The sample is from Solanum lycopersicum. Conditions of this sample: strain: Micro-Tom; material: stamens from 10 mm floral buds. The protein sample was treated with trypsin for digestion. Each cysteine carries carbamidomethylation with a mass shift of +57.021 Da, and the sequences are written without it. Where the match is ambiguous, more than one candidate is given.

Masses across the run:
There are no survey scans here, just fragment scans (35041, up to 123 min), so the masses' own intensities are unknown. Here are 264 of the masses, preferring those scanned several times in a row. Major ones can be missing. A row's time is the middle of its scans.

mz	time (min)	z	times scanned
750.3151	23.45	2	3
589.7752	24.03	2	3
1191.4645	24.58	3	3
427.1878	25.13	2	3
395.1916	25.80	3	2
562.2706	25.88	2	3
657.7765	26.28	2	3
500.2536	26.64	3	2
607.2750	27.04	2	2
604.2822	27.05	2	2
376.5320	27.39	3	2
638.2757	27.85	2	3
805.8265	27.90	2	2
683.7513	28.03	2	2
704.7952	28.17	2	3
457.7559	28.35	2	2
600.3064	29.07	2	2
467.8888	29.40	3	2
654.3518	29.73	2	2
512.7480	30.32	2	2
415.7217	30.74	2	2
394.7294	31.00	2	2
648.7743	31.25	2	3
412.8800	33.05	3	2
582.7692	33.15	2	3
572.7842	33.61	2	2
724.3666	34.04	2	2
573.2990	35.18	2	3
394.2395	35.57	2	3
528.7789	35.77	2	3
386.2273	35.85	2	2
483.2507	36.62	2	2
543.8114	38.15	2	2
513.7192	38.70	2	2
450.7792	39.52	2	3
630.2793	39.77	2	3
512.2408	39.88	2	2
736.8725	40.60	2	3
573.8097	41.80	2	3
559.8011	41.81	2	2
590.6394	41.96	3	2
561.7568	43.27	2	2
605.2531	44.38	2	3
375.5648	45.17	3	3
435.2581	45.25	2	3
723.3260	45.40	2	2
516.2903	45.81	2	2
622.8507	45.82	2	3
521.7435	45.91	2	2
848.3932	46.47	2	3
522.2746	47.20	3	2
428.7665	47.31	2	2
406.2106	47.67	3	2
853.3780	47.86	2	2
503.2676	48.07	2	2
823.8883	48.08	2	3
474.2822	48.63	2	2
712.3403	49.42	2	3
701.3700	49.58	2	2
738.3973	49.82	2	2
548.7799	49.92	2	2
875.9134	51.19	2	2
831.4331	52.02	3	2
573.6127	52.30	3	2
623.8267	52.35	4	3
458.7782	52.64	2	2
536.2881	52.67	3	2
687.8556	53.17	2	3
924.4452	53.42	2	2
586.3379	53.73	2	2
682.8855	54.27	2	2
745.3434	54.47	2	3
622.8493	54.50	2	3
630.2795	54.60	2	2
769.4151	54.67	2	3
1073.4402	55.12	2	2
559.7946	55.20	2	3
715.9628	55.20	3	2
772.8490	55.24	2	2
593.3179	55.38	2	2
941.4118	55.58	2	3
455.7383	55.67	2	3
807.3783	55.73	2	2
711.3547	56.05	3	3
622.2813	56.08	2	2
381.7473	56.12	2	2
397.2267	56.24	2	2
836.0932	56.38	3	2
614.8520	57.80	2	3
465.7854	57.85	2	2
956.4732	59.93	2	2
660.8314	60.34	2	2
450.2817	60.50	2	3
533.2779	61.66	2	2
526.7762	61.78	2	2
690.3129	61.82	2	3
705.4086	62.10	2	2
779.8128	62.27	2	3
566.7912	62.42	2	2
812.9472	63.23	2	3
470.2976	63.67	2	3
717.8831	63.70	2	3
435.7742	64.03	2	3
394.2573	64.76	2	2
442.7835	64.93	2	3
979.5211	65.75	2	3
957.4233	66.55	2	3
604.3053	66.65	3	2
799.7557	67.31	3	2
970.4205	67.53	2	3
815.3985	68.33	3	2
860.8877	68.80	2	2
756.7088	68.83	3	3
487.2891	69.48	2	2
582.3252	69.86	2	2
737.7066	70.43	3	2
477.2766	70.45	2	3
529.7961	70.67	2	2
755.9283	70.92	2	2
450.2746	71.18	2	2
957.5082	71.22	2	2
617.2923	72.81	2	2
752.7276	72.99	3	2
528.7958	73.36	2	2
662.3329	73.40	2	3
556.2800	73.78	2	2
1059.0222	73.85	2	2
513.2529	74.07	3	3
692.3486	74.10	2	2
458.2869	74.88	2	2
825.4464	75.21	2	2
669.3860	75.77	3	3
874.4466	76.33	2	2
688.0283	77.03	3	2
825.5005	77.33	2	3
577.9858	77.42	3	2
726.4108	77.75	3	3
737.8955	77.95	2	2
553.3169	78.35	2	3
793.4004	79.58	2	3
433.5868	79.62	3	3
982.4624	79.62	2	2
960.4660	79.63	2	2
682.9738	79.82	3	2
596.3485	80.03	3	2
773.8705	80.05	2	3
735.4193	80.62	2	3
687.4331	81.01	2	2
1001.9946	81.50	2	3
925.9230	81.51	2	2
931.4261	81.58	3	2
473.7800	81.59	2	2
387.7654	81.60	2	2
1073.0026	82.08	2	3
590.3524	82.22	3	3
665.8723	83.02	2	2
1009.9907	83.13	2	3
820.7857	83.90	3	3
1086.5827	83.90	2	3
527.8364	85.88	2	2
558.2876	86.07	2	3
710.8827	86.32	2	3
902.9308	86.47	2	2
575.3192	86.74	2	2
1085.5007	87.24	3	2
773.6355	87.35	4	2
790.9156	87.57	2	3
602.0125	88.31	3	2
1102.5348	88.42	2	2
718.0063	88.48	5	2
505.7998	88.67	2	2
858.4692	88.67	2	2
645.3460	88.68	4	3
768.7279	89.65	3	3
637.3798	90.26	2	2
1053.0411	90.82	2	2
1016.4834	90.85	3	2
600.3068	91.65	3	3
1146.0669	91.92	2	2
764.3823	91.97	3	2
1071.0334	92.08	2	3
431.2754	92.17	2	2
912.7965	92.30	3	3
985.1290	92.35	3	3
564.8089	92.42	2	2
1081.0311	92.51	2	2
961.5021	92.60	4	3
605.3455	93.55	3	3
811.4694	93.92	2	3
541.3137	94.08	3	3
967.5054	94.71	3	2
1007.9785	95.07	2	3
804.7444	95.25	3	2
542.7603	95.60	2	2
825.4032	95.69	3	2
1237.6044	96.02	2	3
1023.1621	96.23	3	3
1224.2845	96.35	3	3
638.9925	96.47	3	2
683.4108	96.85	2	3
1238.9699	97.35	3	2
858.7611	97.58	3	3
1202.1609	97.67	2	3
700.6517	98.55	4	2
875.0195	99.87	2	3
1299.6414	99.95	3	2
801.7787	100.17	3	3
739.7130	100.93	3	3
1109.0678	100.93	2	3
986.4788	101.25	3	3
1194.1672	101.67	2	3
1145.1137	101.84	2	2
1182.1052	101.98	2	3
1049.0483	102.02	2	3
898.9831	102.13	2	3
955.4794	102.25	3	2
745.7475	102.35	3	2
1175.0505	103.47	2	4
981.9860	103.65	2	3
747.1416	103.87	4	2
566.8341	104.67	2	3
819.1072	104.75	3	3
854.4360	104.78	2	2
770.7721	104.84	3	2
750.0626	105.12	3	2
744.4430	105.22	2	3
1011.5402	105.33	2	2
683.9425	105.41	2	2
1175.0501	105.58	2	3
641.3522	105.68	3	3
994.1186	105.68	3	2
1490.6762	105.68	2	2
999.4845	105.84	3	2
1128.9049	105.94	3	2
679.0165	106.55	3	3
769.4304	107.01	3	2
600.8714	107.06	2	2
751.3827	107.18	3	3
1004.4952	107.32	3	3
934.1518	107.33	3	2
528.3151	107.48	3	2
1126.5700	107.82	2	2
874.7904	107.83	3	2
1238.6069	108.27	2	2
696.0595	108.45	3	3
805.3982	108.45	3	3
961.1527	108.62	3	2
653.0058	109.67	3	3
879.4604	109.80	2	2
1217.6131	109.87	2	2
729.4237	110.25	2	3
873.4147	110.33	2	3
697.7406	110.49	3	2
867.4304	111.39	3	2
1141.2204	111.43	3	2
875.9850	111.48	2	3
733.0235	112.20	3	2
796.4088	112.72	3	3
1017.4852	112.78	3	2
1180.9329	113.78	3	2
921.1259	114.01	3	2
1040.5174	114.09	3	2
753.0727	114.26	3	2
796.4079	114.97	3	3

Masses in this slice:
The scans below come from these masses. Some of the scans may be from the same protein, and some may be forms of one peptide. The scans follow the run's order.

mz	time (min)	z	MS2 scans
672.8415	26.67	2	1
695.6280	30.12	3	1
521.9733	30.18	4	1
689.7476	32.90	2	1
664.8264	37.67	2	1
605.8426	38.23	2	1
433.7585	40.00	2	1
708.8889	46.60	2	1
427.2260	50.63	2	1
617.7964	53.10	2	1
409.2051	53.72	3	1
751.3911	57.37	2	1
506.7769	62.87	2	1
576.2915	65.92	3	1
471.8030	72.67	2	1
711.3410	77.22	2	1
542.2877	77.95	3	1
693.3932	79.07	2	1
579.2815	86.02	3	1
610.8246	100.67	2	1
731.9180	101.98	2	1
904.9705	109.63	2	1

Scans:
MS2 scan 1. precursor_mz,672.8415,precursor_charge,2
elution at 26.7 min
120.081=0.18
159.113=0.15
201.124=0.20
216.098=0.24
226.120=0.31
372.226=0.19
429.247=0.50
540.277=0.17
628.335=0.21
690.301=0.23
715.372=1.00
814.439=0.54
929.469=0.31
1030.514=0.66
Plausible peptides:
- VSGATDVSAQGPQK: 99%
Peak annotations:
a2 159.113
internal-SGA 216.098
b3-H2O 226.120
y3 372.226
y4 429.247
y5-NH3 540.277
y6 628.335
y7 715.372
y8 814.439
y9 929.469
y10 1030.514

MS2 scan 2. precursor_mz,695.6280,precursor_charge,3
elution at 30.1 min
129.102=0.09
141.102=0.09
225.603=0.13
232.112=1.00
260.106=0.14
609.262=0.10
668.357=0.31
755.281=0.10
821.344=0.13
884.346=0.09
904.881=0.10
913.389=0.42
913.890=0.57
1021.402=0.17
Plausible peptides:
- CVPSGTYGNKHECPCYR: 90%
Peak annotations:
a2 232.112
b2 260.106
y15(3+) 609.262
y13(2+) 821.344
y6 884.346
y15-NH3(2+) 904.881
y15(2+) 913.389
y15(2+) isotope 913.890
y7 1021.402

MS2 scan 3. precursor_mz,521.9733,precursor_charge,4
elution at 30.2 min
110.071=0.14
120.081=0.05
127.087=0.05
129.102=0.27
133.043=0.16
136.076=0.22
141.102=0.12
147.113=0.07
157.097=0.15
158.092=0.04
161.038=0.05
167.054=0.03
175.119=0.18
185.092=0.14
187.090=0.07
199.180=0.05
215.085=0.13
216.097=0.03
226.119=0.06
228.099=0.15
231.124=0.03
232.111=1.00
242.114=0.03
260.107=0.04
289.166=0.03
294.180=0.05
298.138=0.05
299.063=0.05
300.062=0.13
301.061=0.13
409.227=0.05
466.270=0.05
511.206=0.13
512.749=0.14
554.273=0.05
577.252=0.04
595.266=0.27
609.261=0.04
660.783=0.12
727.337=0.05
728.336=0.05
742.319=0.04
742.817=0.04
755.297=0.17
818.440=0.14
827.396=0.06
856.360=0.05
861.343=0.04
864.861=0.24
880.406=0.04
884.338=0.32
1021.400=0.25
Same neutral mass as scan 2, in a different charge state and at about the same time. Recurring here: scan 2's b2, y6, y7 and y15(3+).
Plausible peptides:
- CVPSGTYGNKHECPCYR: 99%
Peak annotations:
imm. H 110.071
a1 133.043
imm. Y 136.076
internal-PS-CO 157.097
y1-NH3 158.092
y1 175.119
internal-PS 185.092
a2 232.111
internal-PSG 242.114
b2 260.107
y4(2+) 298.138
y7(2+) 511.206
y4-H2O 577.252
y4 595.266
y15(3+) 609.261
y10(2+) 660.783
y11(2+) 742.319
y11(2+) isotope 742.817
y5 755.297
y14-NH3(2+) 856.360
y14(2+) 864.861
y6 884.338
y7 1021.400

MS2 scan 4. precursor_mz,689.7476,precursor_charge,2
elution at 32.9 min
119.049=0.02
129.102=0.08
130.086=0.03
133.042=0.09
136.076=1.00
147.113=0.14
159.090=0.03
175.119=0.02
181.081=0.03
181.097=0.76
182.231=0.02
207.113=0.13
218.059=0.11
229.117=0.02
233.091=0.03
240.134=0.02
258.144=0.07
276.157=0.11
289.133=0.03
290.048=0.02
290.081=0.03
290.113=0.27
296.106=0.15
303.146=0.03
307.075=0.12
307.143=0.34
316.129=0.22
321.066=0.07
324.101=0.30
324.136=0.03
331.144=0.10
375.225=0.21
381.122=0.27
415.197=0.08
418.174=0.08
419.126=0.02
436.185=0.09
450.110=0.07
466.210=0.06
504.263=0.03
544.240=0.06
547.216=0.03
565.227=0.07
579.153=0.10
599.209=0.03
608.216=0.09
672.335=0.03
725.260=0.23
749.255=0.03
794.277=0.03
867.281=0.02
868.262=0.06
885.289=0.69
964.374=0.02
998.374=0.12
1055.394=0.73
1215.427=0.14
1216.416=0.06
Plausible peptides:
- YCGICCEECK: 99%
Peak annotations:
y1-H2O 129.102
y1-NH3 130.086
imm. C(cam) 133.042
imm. Y 136.076
y1 147.113
internal-CG 218.059
y2-H2O 289.133
internal-CE 290.081
a2 296.106
y2 307.143
internal-CC 321.066
b2 324.101
internal-CGI 331.144
b3 381.122
y3-H2O 418.174
internal-CEE 419.126
y3 436.185
internal-CCE 450.110
y4-H2O 547.216
y4 565.227
internal-CCEE 579.153
y9-H2O(2+) 599.209
y9(2+) 608.216
y5 725.260
y6-H2O 867.281
y6-NH3 868.262
y6 885.289
y7 998.374
y8 1055.394
y9 1215.427

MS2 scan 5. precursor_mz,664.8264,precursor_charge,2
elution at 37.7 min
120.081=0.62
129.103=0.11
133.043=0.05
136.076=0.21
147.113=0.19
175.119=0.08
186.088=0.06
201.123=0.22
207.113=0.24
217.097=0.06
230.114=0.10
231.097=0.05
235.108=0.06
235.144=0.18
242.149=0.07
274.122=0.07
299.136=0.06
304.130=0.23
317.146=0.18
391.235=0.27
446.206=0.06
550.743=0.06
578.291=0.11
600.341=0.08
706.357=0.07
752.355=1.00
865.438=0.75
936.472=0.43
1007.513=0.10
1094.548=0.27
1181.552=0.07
Plausible peptides:
- FSSAALSSGSTASR: 99%
Peak annotations:
imm. F 120.081
y1 175.119
internal-LS 201.123
a2 207.113
b2-H2O 217.097
internal-SAA 230.114
b2 235.108
b3-H2O 304.130
internal-SSAA 317.146
b5-H2O 446.206
y6 578.291
y8 752.355
y9 865.438
y10 936.472
y11 1007.513
y12 1094.548

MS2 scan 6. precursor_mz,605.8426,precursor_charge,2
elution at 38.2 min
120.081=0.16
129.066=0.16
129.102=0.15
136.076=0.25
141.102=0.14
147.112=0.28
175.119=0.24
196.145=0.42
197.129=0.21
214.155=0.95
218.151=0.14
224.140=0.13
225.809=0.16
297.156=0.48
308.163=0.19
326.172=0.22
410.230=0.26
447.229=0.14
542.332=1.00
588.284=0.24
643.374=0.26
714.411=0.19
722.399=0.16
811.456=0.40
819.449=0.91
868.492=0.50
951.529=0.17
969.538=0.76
Plausible peptides:
- QITGPATPAQVK: 99%
Peak annotations:
y1-H2O 129.102
y1 147.112
a2 214.155
b2-H2O 224.140
internal-PAQ 297.156
b3-NH3 326.172
y5 542.332
y6 643.374
y7 714.411
y8 811.456
b9-H2O 819.449
y9 868.492
y10-H2O 951.529
y10 969.538

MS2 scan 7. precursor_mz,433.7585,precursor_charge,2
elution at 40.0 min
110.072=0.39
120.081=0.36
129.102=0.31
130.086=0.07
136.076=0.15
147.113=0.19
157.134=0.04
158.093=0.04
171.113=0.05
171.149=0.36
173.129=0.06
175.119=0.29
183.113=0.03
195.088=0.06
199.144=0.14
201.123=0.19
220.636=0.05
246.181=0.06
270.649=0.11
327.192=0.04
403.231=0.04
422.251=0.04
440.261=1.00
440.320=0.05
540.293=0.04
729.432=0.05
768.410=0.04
Plausible peptides:
- VVLDPPAR: 35%
- none of these: 65%
Peak annotations:
y1-NH3 158.093
a2 171.149
y1 175.119
b2 199.144
y4(2+) 220.636
y4-H2O 422.251
y4 440.261

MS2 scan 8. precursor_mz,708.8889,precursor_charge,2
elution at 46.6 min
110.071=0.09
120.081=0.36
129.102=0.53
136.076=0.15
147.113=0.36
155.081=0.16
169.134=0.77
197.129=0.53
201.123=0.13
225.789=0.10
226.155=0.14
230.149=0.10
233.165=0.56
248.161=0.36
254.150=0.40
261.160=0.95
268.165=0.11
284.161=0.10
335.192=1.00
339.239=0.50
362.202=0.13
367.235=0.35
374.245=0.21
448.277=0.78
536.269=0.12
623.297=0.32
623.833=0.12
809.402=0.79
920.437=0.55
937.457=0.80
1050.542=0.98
Plausible peptides:
- IGPVIQSVSSSSQK: 99%
Peak annotations:
y1-H2O 129.102
y1 147.113
internal-GPV 254.150
b3 268.165
a4 339.239
y3 362.202
b4 367.235
y5 536.269
y6 623.297
y12(2+) 623.833
y8 809.402
y9-NH3 920.437
y9 937.457
y10 1050.542

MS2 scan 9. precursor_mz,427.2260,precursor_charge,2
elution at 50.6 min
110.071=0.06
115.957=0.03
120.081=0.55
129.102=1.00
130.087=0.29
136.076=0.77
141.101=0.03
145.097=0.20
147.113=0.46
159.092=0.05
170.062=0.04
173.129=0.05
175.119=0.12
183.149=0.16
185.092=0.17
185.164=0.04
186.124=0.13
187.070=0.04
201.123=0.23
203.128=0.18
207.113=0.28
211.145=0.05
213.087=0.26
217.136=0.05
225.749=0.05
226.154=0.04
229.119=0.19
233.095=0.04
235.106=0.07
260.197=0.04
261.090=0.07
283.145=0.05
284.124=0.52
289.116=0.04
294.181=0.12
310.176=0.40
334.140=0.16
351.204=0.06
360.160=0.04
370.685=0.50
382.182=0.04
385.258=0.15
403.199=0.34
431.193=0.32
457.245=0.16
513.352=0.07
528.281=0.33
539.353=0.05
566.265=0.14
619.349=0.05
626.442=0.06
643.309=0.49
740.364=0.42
Plausible peptides:
- IPDAFYK: 99%
Peak annotations:
imm. F 120.081
y1-H2O 129.102
y1-NH3 130.087
imm. Y 136.076
y1 147.113
a2 183.149
internal-PD-CO 185.092
internal-DA 187.070
b2 211.145
internal-PD 213.087
internal-PDA 284.124
y2 310.176
internal-DAF 334.140
y6(2+) 370.685
internal-PDAF 431.193
y3 457.245
y4 528.281
y5 643.309
y6 740.364

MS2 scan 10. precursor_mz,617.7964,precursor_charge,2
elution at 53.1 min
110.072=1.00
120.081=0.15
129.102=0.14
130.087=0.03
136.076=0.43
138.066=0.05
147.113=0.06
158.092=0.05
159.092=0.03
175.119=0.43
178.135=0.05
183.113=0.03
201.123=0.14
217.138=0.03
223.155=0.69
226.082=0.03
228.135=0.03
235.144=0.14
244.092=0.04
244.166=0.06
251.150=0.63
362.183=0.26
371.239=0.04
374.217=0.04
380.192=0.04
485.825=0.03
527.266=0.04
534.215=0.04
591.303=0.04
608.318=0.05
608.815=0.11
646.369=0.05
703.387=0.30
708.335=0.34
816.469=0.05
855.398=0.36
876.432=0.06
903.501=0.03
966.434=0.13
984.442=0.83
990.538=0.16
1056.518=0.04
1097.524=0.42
Plausible peptides:
- HLEFPSYADR: 99%
Peak annotations:
imm. H 110.072
imm. F 120.081
imm. Y 136.076
y1-NH3 158.092
y1 175.119
a2 223.155
b2 251.150
b3-H2O 362.183
b3 380.192
b4 527.266
y6 708.335
y7 855.398
y8-H2O 966.434
y8 984.442
y9 1097.524

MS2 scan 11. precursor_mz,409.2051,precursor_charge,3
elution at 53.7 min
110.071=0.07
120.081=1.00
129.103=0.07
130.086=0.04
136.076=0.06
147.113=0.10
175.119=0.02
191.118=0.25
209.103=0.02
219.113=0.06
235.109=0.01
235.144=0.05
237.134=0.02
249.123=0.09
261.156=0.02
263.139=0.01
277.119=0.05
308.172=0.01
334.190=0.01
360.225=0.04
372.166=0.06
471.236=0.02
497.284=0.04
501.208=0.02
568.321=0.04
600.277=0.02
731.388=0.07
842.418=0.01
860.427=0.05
Plausible peptides:
- FAFEYAHVNK: 99%
Peak annotations:
imm. H 110.071
imm. F 120.081
y1-H2O 129.103
y1-NH3 130.086
imm. Y 136.076
y1 147.113
a2 191.118
internal-AH 209.103
b2 219.113
internal-YA 235.109
internal-HV 237.134
internal-FE-CO 249.123
y2 261.156
internal-FE 277.119
internal-AHV 308.172
y3 360.225
internal-YAH 372.166
internal-YAHV 471.236
y4 497.284
internal-EYAH 501.208
y5 568.321
y6 731.388
y7-H2O 842.418
y7 860.427

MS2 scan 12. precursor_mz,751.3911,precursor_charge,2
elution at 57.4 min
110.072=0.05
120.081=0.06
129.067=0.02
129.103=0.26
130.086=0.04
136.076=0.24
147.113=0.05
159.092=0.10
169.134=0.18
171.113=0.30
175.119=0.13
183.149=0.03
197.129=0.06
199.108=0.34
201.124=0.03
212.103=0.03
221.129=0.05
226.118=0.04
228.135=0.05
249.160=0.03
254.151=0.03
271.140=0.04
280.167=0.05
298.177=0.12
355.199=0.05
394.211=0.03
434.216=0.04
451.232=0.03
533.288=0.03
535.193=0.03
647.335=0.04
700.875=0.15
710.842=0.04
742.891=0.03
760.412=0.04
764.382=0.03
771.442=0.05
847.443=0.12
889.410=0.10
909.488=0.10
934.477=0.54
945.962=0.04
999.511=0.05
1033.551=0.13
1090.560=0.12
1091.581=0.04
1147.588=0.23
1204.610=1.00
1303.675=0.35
Plausible peptides:
- TPVGGGVSSLNVQMR: 99%
Peak annotations:
internal-PV-CO 169.134
a2 171.113
y1 175.119
internal-PV 197.129
b2 199.108
internal-SL 201.124
internal-LN 228.135
internal-PVG 254.151
internal-VGGG 271.140
b3-H2O 280.167
b3 298.177
b4 355.199
b5-H2O 394.211
y3 434.216
b6-H2O 451.232
y4 533.288
y5 647.335
y14(2+) 700.875
parent-NH3(2+) 742.891
y6 760.412
y7 847.443
y8 934.477
y9 1033.551
y10 1090.560
y11 1147.588
y12 1204.610
y13 1303.675

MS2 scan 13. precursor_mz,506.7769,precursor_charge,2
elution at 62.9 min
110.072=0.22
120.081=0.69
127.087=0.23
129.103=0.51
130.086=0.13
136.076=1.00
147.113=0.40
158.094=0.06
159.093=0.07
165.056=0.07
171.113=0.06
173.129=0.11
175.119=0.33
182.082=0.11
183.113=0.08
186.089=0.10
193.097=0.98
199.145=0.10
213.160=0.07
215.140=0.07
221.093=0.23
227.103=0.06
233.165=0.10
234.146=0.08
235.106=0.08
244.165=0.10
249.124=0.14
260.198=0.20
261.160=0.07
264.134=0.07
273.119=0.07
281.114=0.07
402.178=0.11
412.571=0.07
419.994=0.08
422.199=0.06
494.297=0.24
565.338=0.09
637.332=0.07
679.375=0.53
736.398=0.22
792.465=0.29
Plausible peptides:
- GYINASFIK: 99%
Peak annotations:
imm. F 120.081
y1-H2O 129.103
y1-NH3 130.086
imm. Y 136.076
y1 147.113
internal-NA-CO 158.094
internal-NA 186.089
a2 193.097
b2 221.093
internal-FI-CO 233.165
internal-SF 235.106
y2 260.198
internal-FI 261.160
internal-NAS 273.119
y4 494.297
y5 565.338
y6 679.375
y7 792.465

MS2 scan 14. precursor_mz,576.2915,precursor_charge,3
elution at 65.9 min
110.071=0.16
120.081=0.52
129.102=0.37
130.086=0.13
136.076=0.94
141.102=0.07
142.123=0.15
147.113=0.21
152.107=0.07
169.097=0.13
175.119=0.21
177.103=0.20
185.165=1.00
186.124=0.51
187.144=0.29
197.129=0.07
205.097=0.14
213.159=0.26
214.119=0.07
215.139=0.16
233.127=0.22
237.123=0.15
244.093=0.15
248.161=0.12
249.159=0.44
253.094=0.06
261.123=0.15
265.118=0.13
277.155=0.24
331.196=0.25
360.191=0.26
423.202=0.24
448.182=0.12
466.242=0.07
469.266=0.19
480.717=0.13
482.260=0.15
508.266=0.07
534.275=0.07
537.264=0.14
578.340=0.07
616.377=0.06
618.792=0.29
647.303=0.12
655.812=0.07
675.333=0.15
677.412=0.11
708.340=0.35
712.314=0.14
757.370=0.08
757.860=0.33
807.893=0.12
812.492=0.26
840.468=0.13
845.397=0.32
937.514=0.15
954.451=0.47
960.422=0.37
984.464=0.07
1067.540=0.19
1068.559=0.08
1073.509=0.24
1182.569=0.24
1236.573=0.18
Plausible peptides:
- LTYLYLDHNQFSGR: 99%
Peak annotations:
imm. H 110.071
imm. F 120.081
imm. Y 136.076
y1 175.119
a2 187.144
b2-H2O 197.129
b2 215.139
b3-H2O 360.191
y7(2+) 423.202
y4 466.242
y8(2+) 480.717
y9(2+) 537.264
y10(2+) 618.792
y11(2+) 675.333
y6 708.340
y7 845.397
y8 960.422
y9 1073.509
y10 1236.573

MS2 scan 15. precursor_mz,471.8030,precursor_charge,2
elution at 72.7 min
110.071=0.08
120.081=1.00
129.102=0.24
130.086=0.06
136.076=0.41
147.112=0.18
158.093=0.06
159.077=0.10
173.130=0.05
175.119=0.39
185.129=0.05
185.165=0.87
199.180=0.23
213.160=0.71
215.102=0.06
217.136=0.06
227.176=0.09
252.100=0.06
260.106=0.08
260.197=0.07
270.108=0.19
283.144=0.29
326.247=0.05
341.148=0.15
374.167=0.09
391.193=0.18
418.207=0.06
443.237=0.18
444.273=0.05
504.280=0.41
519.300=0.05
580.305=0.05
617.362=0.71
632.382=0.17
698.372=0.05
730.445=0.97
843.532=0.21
Plausible peptides:
- VLLLLSER: 99%
Peak annotations:
y1-NH3 158.093
y1 175.119
a2 185.165
internal-LL-CO 199.180
b2 213.160
internal-LL 227.176
b3 326.247
y3-NH3 374.167
y3 391.193
y4 504.280
y5 617.362
y6 730.445
y7 843.532

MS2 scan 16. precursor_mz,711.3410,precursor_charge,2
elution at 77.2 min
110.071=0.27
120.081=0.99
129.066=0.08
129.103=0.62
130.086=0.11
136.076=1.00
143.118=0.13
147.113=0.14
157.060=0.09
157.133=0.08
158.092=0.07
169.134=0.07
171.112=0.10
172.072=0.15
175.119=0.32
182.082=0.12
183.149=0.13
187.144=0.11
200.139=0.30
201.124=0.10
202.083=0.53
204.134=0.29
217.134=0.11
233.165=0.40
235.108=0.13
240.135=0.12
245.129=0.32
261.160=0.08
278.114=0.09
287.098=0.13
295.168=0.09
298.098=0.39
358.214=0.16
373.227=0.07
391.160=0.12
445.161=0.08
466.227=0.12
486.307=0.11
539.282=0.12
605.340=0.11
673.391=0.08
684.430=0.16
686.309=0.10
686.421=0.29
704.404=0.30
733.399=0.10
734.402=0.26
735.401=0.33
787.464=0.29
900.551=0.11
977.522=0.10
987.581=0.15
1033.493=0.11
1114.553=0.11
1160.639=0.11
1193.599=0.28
Plausible peptides: none found
Several fragments fit a peptide of similar m/z: NGDFSITPISLTR, 2+, precursor 710.88. Ions: b2 172.072, y1 175.119, b3 287.098, y6 686.421, y7 787.464, y8 900.551, y9 987.581

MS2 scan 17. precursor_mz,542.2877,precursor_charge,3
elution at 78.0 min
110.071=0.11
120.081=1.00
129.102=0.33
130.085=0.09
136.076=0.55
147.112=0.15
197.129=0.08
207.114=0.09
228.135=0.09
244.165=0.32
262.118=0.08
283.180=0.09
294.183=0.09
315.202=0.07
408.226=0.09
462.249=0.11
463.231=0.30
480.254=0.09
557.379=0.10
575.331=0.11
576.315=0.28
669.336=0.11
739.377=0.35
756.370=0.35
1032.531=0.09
Plausible peptides:
- QLTHLYLSFNNFK: 99%
Peak annotations:
imm. H 110.071
imm. F 120.081
y1-H2O 129.102
y1-NH3 130.085
imm. Y 136.076
y1 147.112
internal-FN 262.118
y2 294.183
a3 315.202
y3 408.226
b4-H2O 462.249
b4-NH3 463.231
b4 480.254
b5-H2O 575.331
b5-NH3 576.315
y5 669.336
b6-NH3 739.377
y6 756.370
y8 1032.531

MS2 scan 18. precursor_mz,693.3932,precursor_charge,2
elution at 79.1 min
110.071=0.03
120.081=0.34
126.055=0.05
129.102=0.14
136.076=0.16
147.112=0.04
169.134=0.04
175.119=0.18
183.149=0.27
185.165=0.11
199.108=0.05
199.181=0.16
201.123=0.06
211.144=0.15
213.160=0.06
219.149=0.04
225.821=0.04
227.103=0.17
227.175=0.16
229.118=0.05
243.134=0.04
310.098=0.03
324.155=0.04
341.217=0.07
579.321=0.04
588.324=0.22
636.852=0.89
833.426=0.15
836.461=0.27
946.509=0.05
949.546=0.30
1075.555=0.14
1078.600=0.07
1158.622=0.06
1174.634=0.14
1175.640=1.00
Plausible peptides:
- IPPELGSLQYLR: 99%
Peak annotations:
imm. Y 136.076
y1 175.119
a2 183.149
internal-PE-CO 199.108
internal-SL 201.123
b2 211.144
internal-PE 227.103
internal-EL 243.134
internal-PPE 324.155
y4 579.321
y10(2+) 588.324
y11(2+) 636.852
y7 836.461
y8 949.546
y10-NH3 1158.622
y10 1175.640

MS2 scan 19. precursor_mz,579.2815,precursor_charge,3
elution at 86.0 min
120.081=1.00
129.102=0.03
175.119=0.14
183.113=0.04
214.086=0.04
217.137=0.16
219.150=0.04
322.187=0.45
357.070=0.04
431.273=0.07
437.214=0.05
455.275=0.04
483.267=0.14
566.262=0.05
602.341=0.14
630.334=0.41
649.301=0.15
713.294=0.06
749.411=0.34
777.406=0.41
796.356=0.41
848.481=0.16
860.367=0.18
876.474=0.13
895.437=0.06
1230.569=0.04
Plausible peptides: unassigned

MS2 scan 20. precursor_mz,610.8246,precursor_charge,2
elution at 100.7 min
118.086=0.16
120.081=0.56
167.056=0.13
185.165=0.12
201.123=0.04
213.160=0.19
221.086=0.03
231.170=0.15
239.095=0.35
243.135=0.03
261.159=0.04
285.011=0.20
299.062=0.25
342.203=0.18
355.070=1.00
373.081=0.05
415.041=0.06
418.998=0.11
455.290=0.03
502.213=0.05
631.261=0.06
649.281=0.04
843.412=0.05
Plausible peptides:
- VLELSDADFLV: 99%
Peak annotations:
y1 118.086
imm. F 120.081
a2 185.165
b2 213.160
y2 231.170
b3 342.203
b4 455.290
b8 843.412

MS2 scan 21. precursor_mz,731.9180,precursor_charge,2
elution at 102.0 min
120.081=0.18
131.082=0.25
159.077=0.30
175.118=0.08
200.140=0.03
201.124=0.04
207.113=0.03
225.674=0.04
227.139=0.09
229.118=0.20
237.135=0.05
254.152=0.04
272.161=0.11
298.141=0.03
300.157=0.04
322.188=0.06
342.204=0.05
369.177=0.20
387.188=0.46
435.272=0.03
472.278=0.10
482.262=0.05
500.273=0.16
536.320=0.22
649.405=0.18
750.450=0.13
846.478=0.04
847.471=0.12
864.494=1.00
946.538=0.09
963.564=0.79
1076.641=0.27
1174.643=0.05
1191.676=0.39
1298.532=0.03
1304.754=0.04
Plausible peptides:
- SALDLVNTITIFR: 99%
Peak annotations:
imm. F 120.081
a2 131.082
b2 159.077
y1 175.118
internal-LD-CO 201.124
internal-LD 229.118
b3-H2O 254.152
b3 272.161
internal-ALD 300.157
y2 322.188
internal-LDL 342.204
b4-H2O 369.177
b4 387.188
y3 435.272
a5 472.278
b5-H2O 482.262
b5 500.273
y4 536.320
y5 649.405
y6 750.450
y7-H2O 846.478
y7-NH3 847.471
y7 864.494
y8-NH3 946.538
y8 963.564
y9 1076.641
y10-NH3 1174.643
y10 1191.676
y11 1304.754

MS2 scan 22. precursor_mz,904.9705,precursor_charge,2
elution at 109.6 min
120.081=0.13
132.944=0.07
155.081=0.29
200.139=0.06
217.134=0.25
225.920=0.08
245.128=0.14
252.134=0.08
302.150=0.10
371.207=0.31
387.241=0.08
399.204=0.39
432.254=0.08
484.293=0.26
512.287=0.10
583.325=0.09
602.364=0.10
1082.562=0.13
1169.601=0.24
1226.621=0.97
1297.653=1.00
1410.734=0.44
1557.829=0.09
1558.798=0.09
Plausible peptides: not identified

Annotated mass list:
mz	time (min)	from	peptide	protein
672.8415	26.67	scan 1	VSGATDVSAQGPQK	RNA-polymerase II-associated protein 3-like C-terminal domain-containing protein (A0A3Q7IEH3)
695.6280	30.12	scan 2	CVPSGTYGNKHECPCYR	SN1
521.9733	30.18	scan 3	CVPSGTYGNKHECPCYR	SN1
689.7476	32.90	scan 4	YCGICCEECK	SN1
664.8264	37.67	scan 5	FSSAALSSGSTASR	Conserved oligomeric Golgi complex subunit 5 (A0A3Q7J6E3)
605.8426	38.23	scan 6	QITGPATPAQVK	Conserved oligomeric Golgi complex subunit 5 (A0A3Q7J6E3)
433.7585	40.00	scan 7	VVLDPPAR (only a guess)	protein-tyrosine-phosphatase (A0A3Q7HS82), if the peptide is right
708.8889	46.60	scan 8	IGPVIQSVSSSSQK	RNA-polymerase II-associated protein 3-like C-terminal domain-containing protein (A0A3Q7IEH3)
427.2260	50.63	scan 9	IPDAFYK	Leucine-rich repeat-containing N-terminal plant-type domain-containing protein (A0A3Q7EB89)
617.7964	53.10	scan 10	HLEFPSYADR	Isopropylmalate dehydrogenase-like domain-containing protein (A0A3Q7F6D8)
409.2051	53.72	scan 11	FAFEYAHVNK	Isopropylmalate dehydrogenase-like domain-containing protein (A0A3Q7F6D8)
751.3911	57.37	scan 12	TPVGGGVSSLNVQMR	Isopropylmalate dehydrogenase-like domain-containing protein (A0A3Q7F6D8)
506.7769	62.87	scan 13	GYINASFIK	protein-tyrosine-phosphatase (A0A3Q7HS82)
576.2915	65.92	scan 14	LTYLYLDHNQFSGR	Leucine-rich repeat-containing N-terminal plant-type domain-containing protein (A0A3Q7EB89)
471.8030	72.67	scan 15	VLLLLSER	Conserved oligomeric Golgi complex subunit 5 (A0A3Q7J6E3)
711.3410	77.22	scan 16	no label	-
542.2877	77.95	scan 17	QLTHLYLSFNNFK	Leucine-rich repeat-containing N-terminal plant-type domain-containing protein (A0A3Q7EB89)
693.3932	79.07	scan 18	IPPELGSLQYLR	Leucine-rich repeat-containing N-terminal plant-type domain-containing protein (A0A3Q7EB89)
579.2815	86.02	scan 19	no label	-
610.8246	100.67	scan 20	VLELSDADFLV	Leucine-rich repeat-containing N-terminal plant-type domain-containing protein (A0A3Q7EB89)
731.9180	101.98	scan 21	SALDLVNTITIFR	protein-tyrosine-phosphatase (A0A3Q7HS82)
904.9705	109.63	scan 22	no label	-

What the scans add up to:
- Scans 1 and 8: 2 peptides of RNA-polymerase II-associated protein 3-like C-terminal domain-containing protein (LOC101250936, A0A3Q7IEH3). These scans cover residues 229-242 and 249-262 of its 470 residues.
- Scans 2, 3 and 4: 2 peptides of Snakin-1 (SN1, U3GLC4). These scans cover residues 50-76 of its 88 residues.
- Scans 5, 6 and 15: 3 peptides of Conserved oligomeric Golgi complex subunit 5 (A0A3Q7J6E3). These scans cover residues 24-37, 491-498 and 511-522 of its 809 residues.
- Scans 9, 14, 17, 18 and 20: 5 peptides of Leucine-rich repeat-containing N-terminal plant-type domain-containing protein (LOC101244105, A0A3Q7EB89). These scans cover residues 151-163, 190-201, 275-295 and 321-331 of its 331 residues.
- Scans 10, 11 and 12: 3 peptides of Isopropylmalate dehydrogenase-like domain-containing protein (LOC101253647, A0A3Q7F6D8). These scans cover residues 92-106, 173-182 and 311-320 of its 357 residues.
- Scans 13 and 21: 2 peptides of protein-tyrosine-phosphatase (A0A3Q7HS82). These scans cover residues 111-119 and 302-314 of its 346 residues. Scan 7 may belong here too.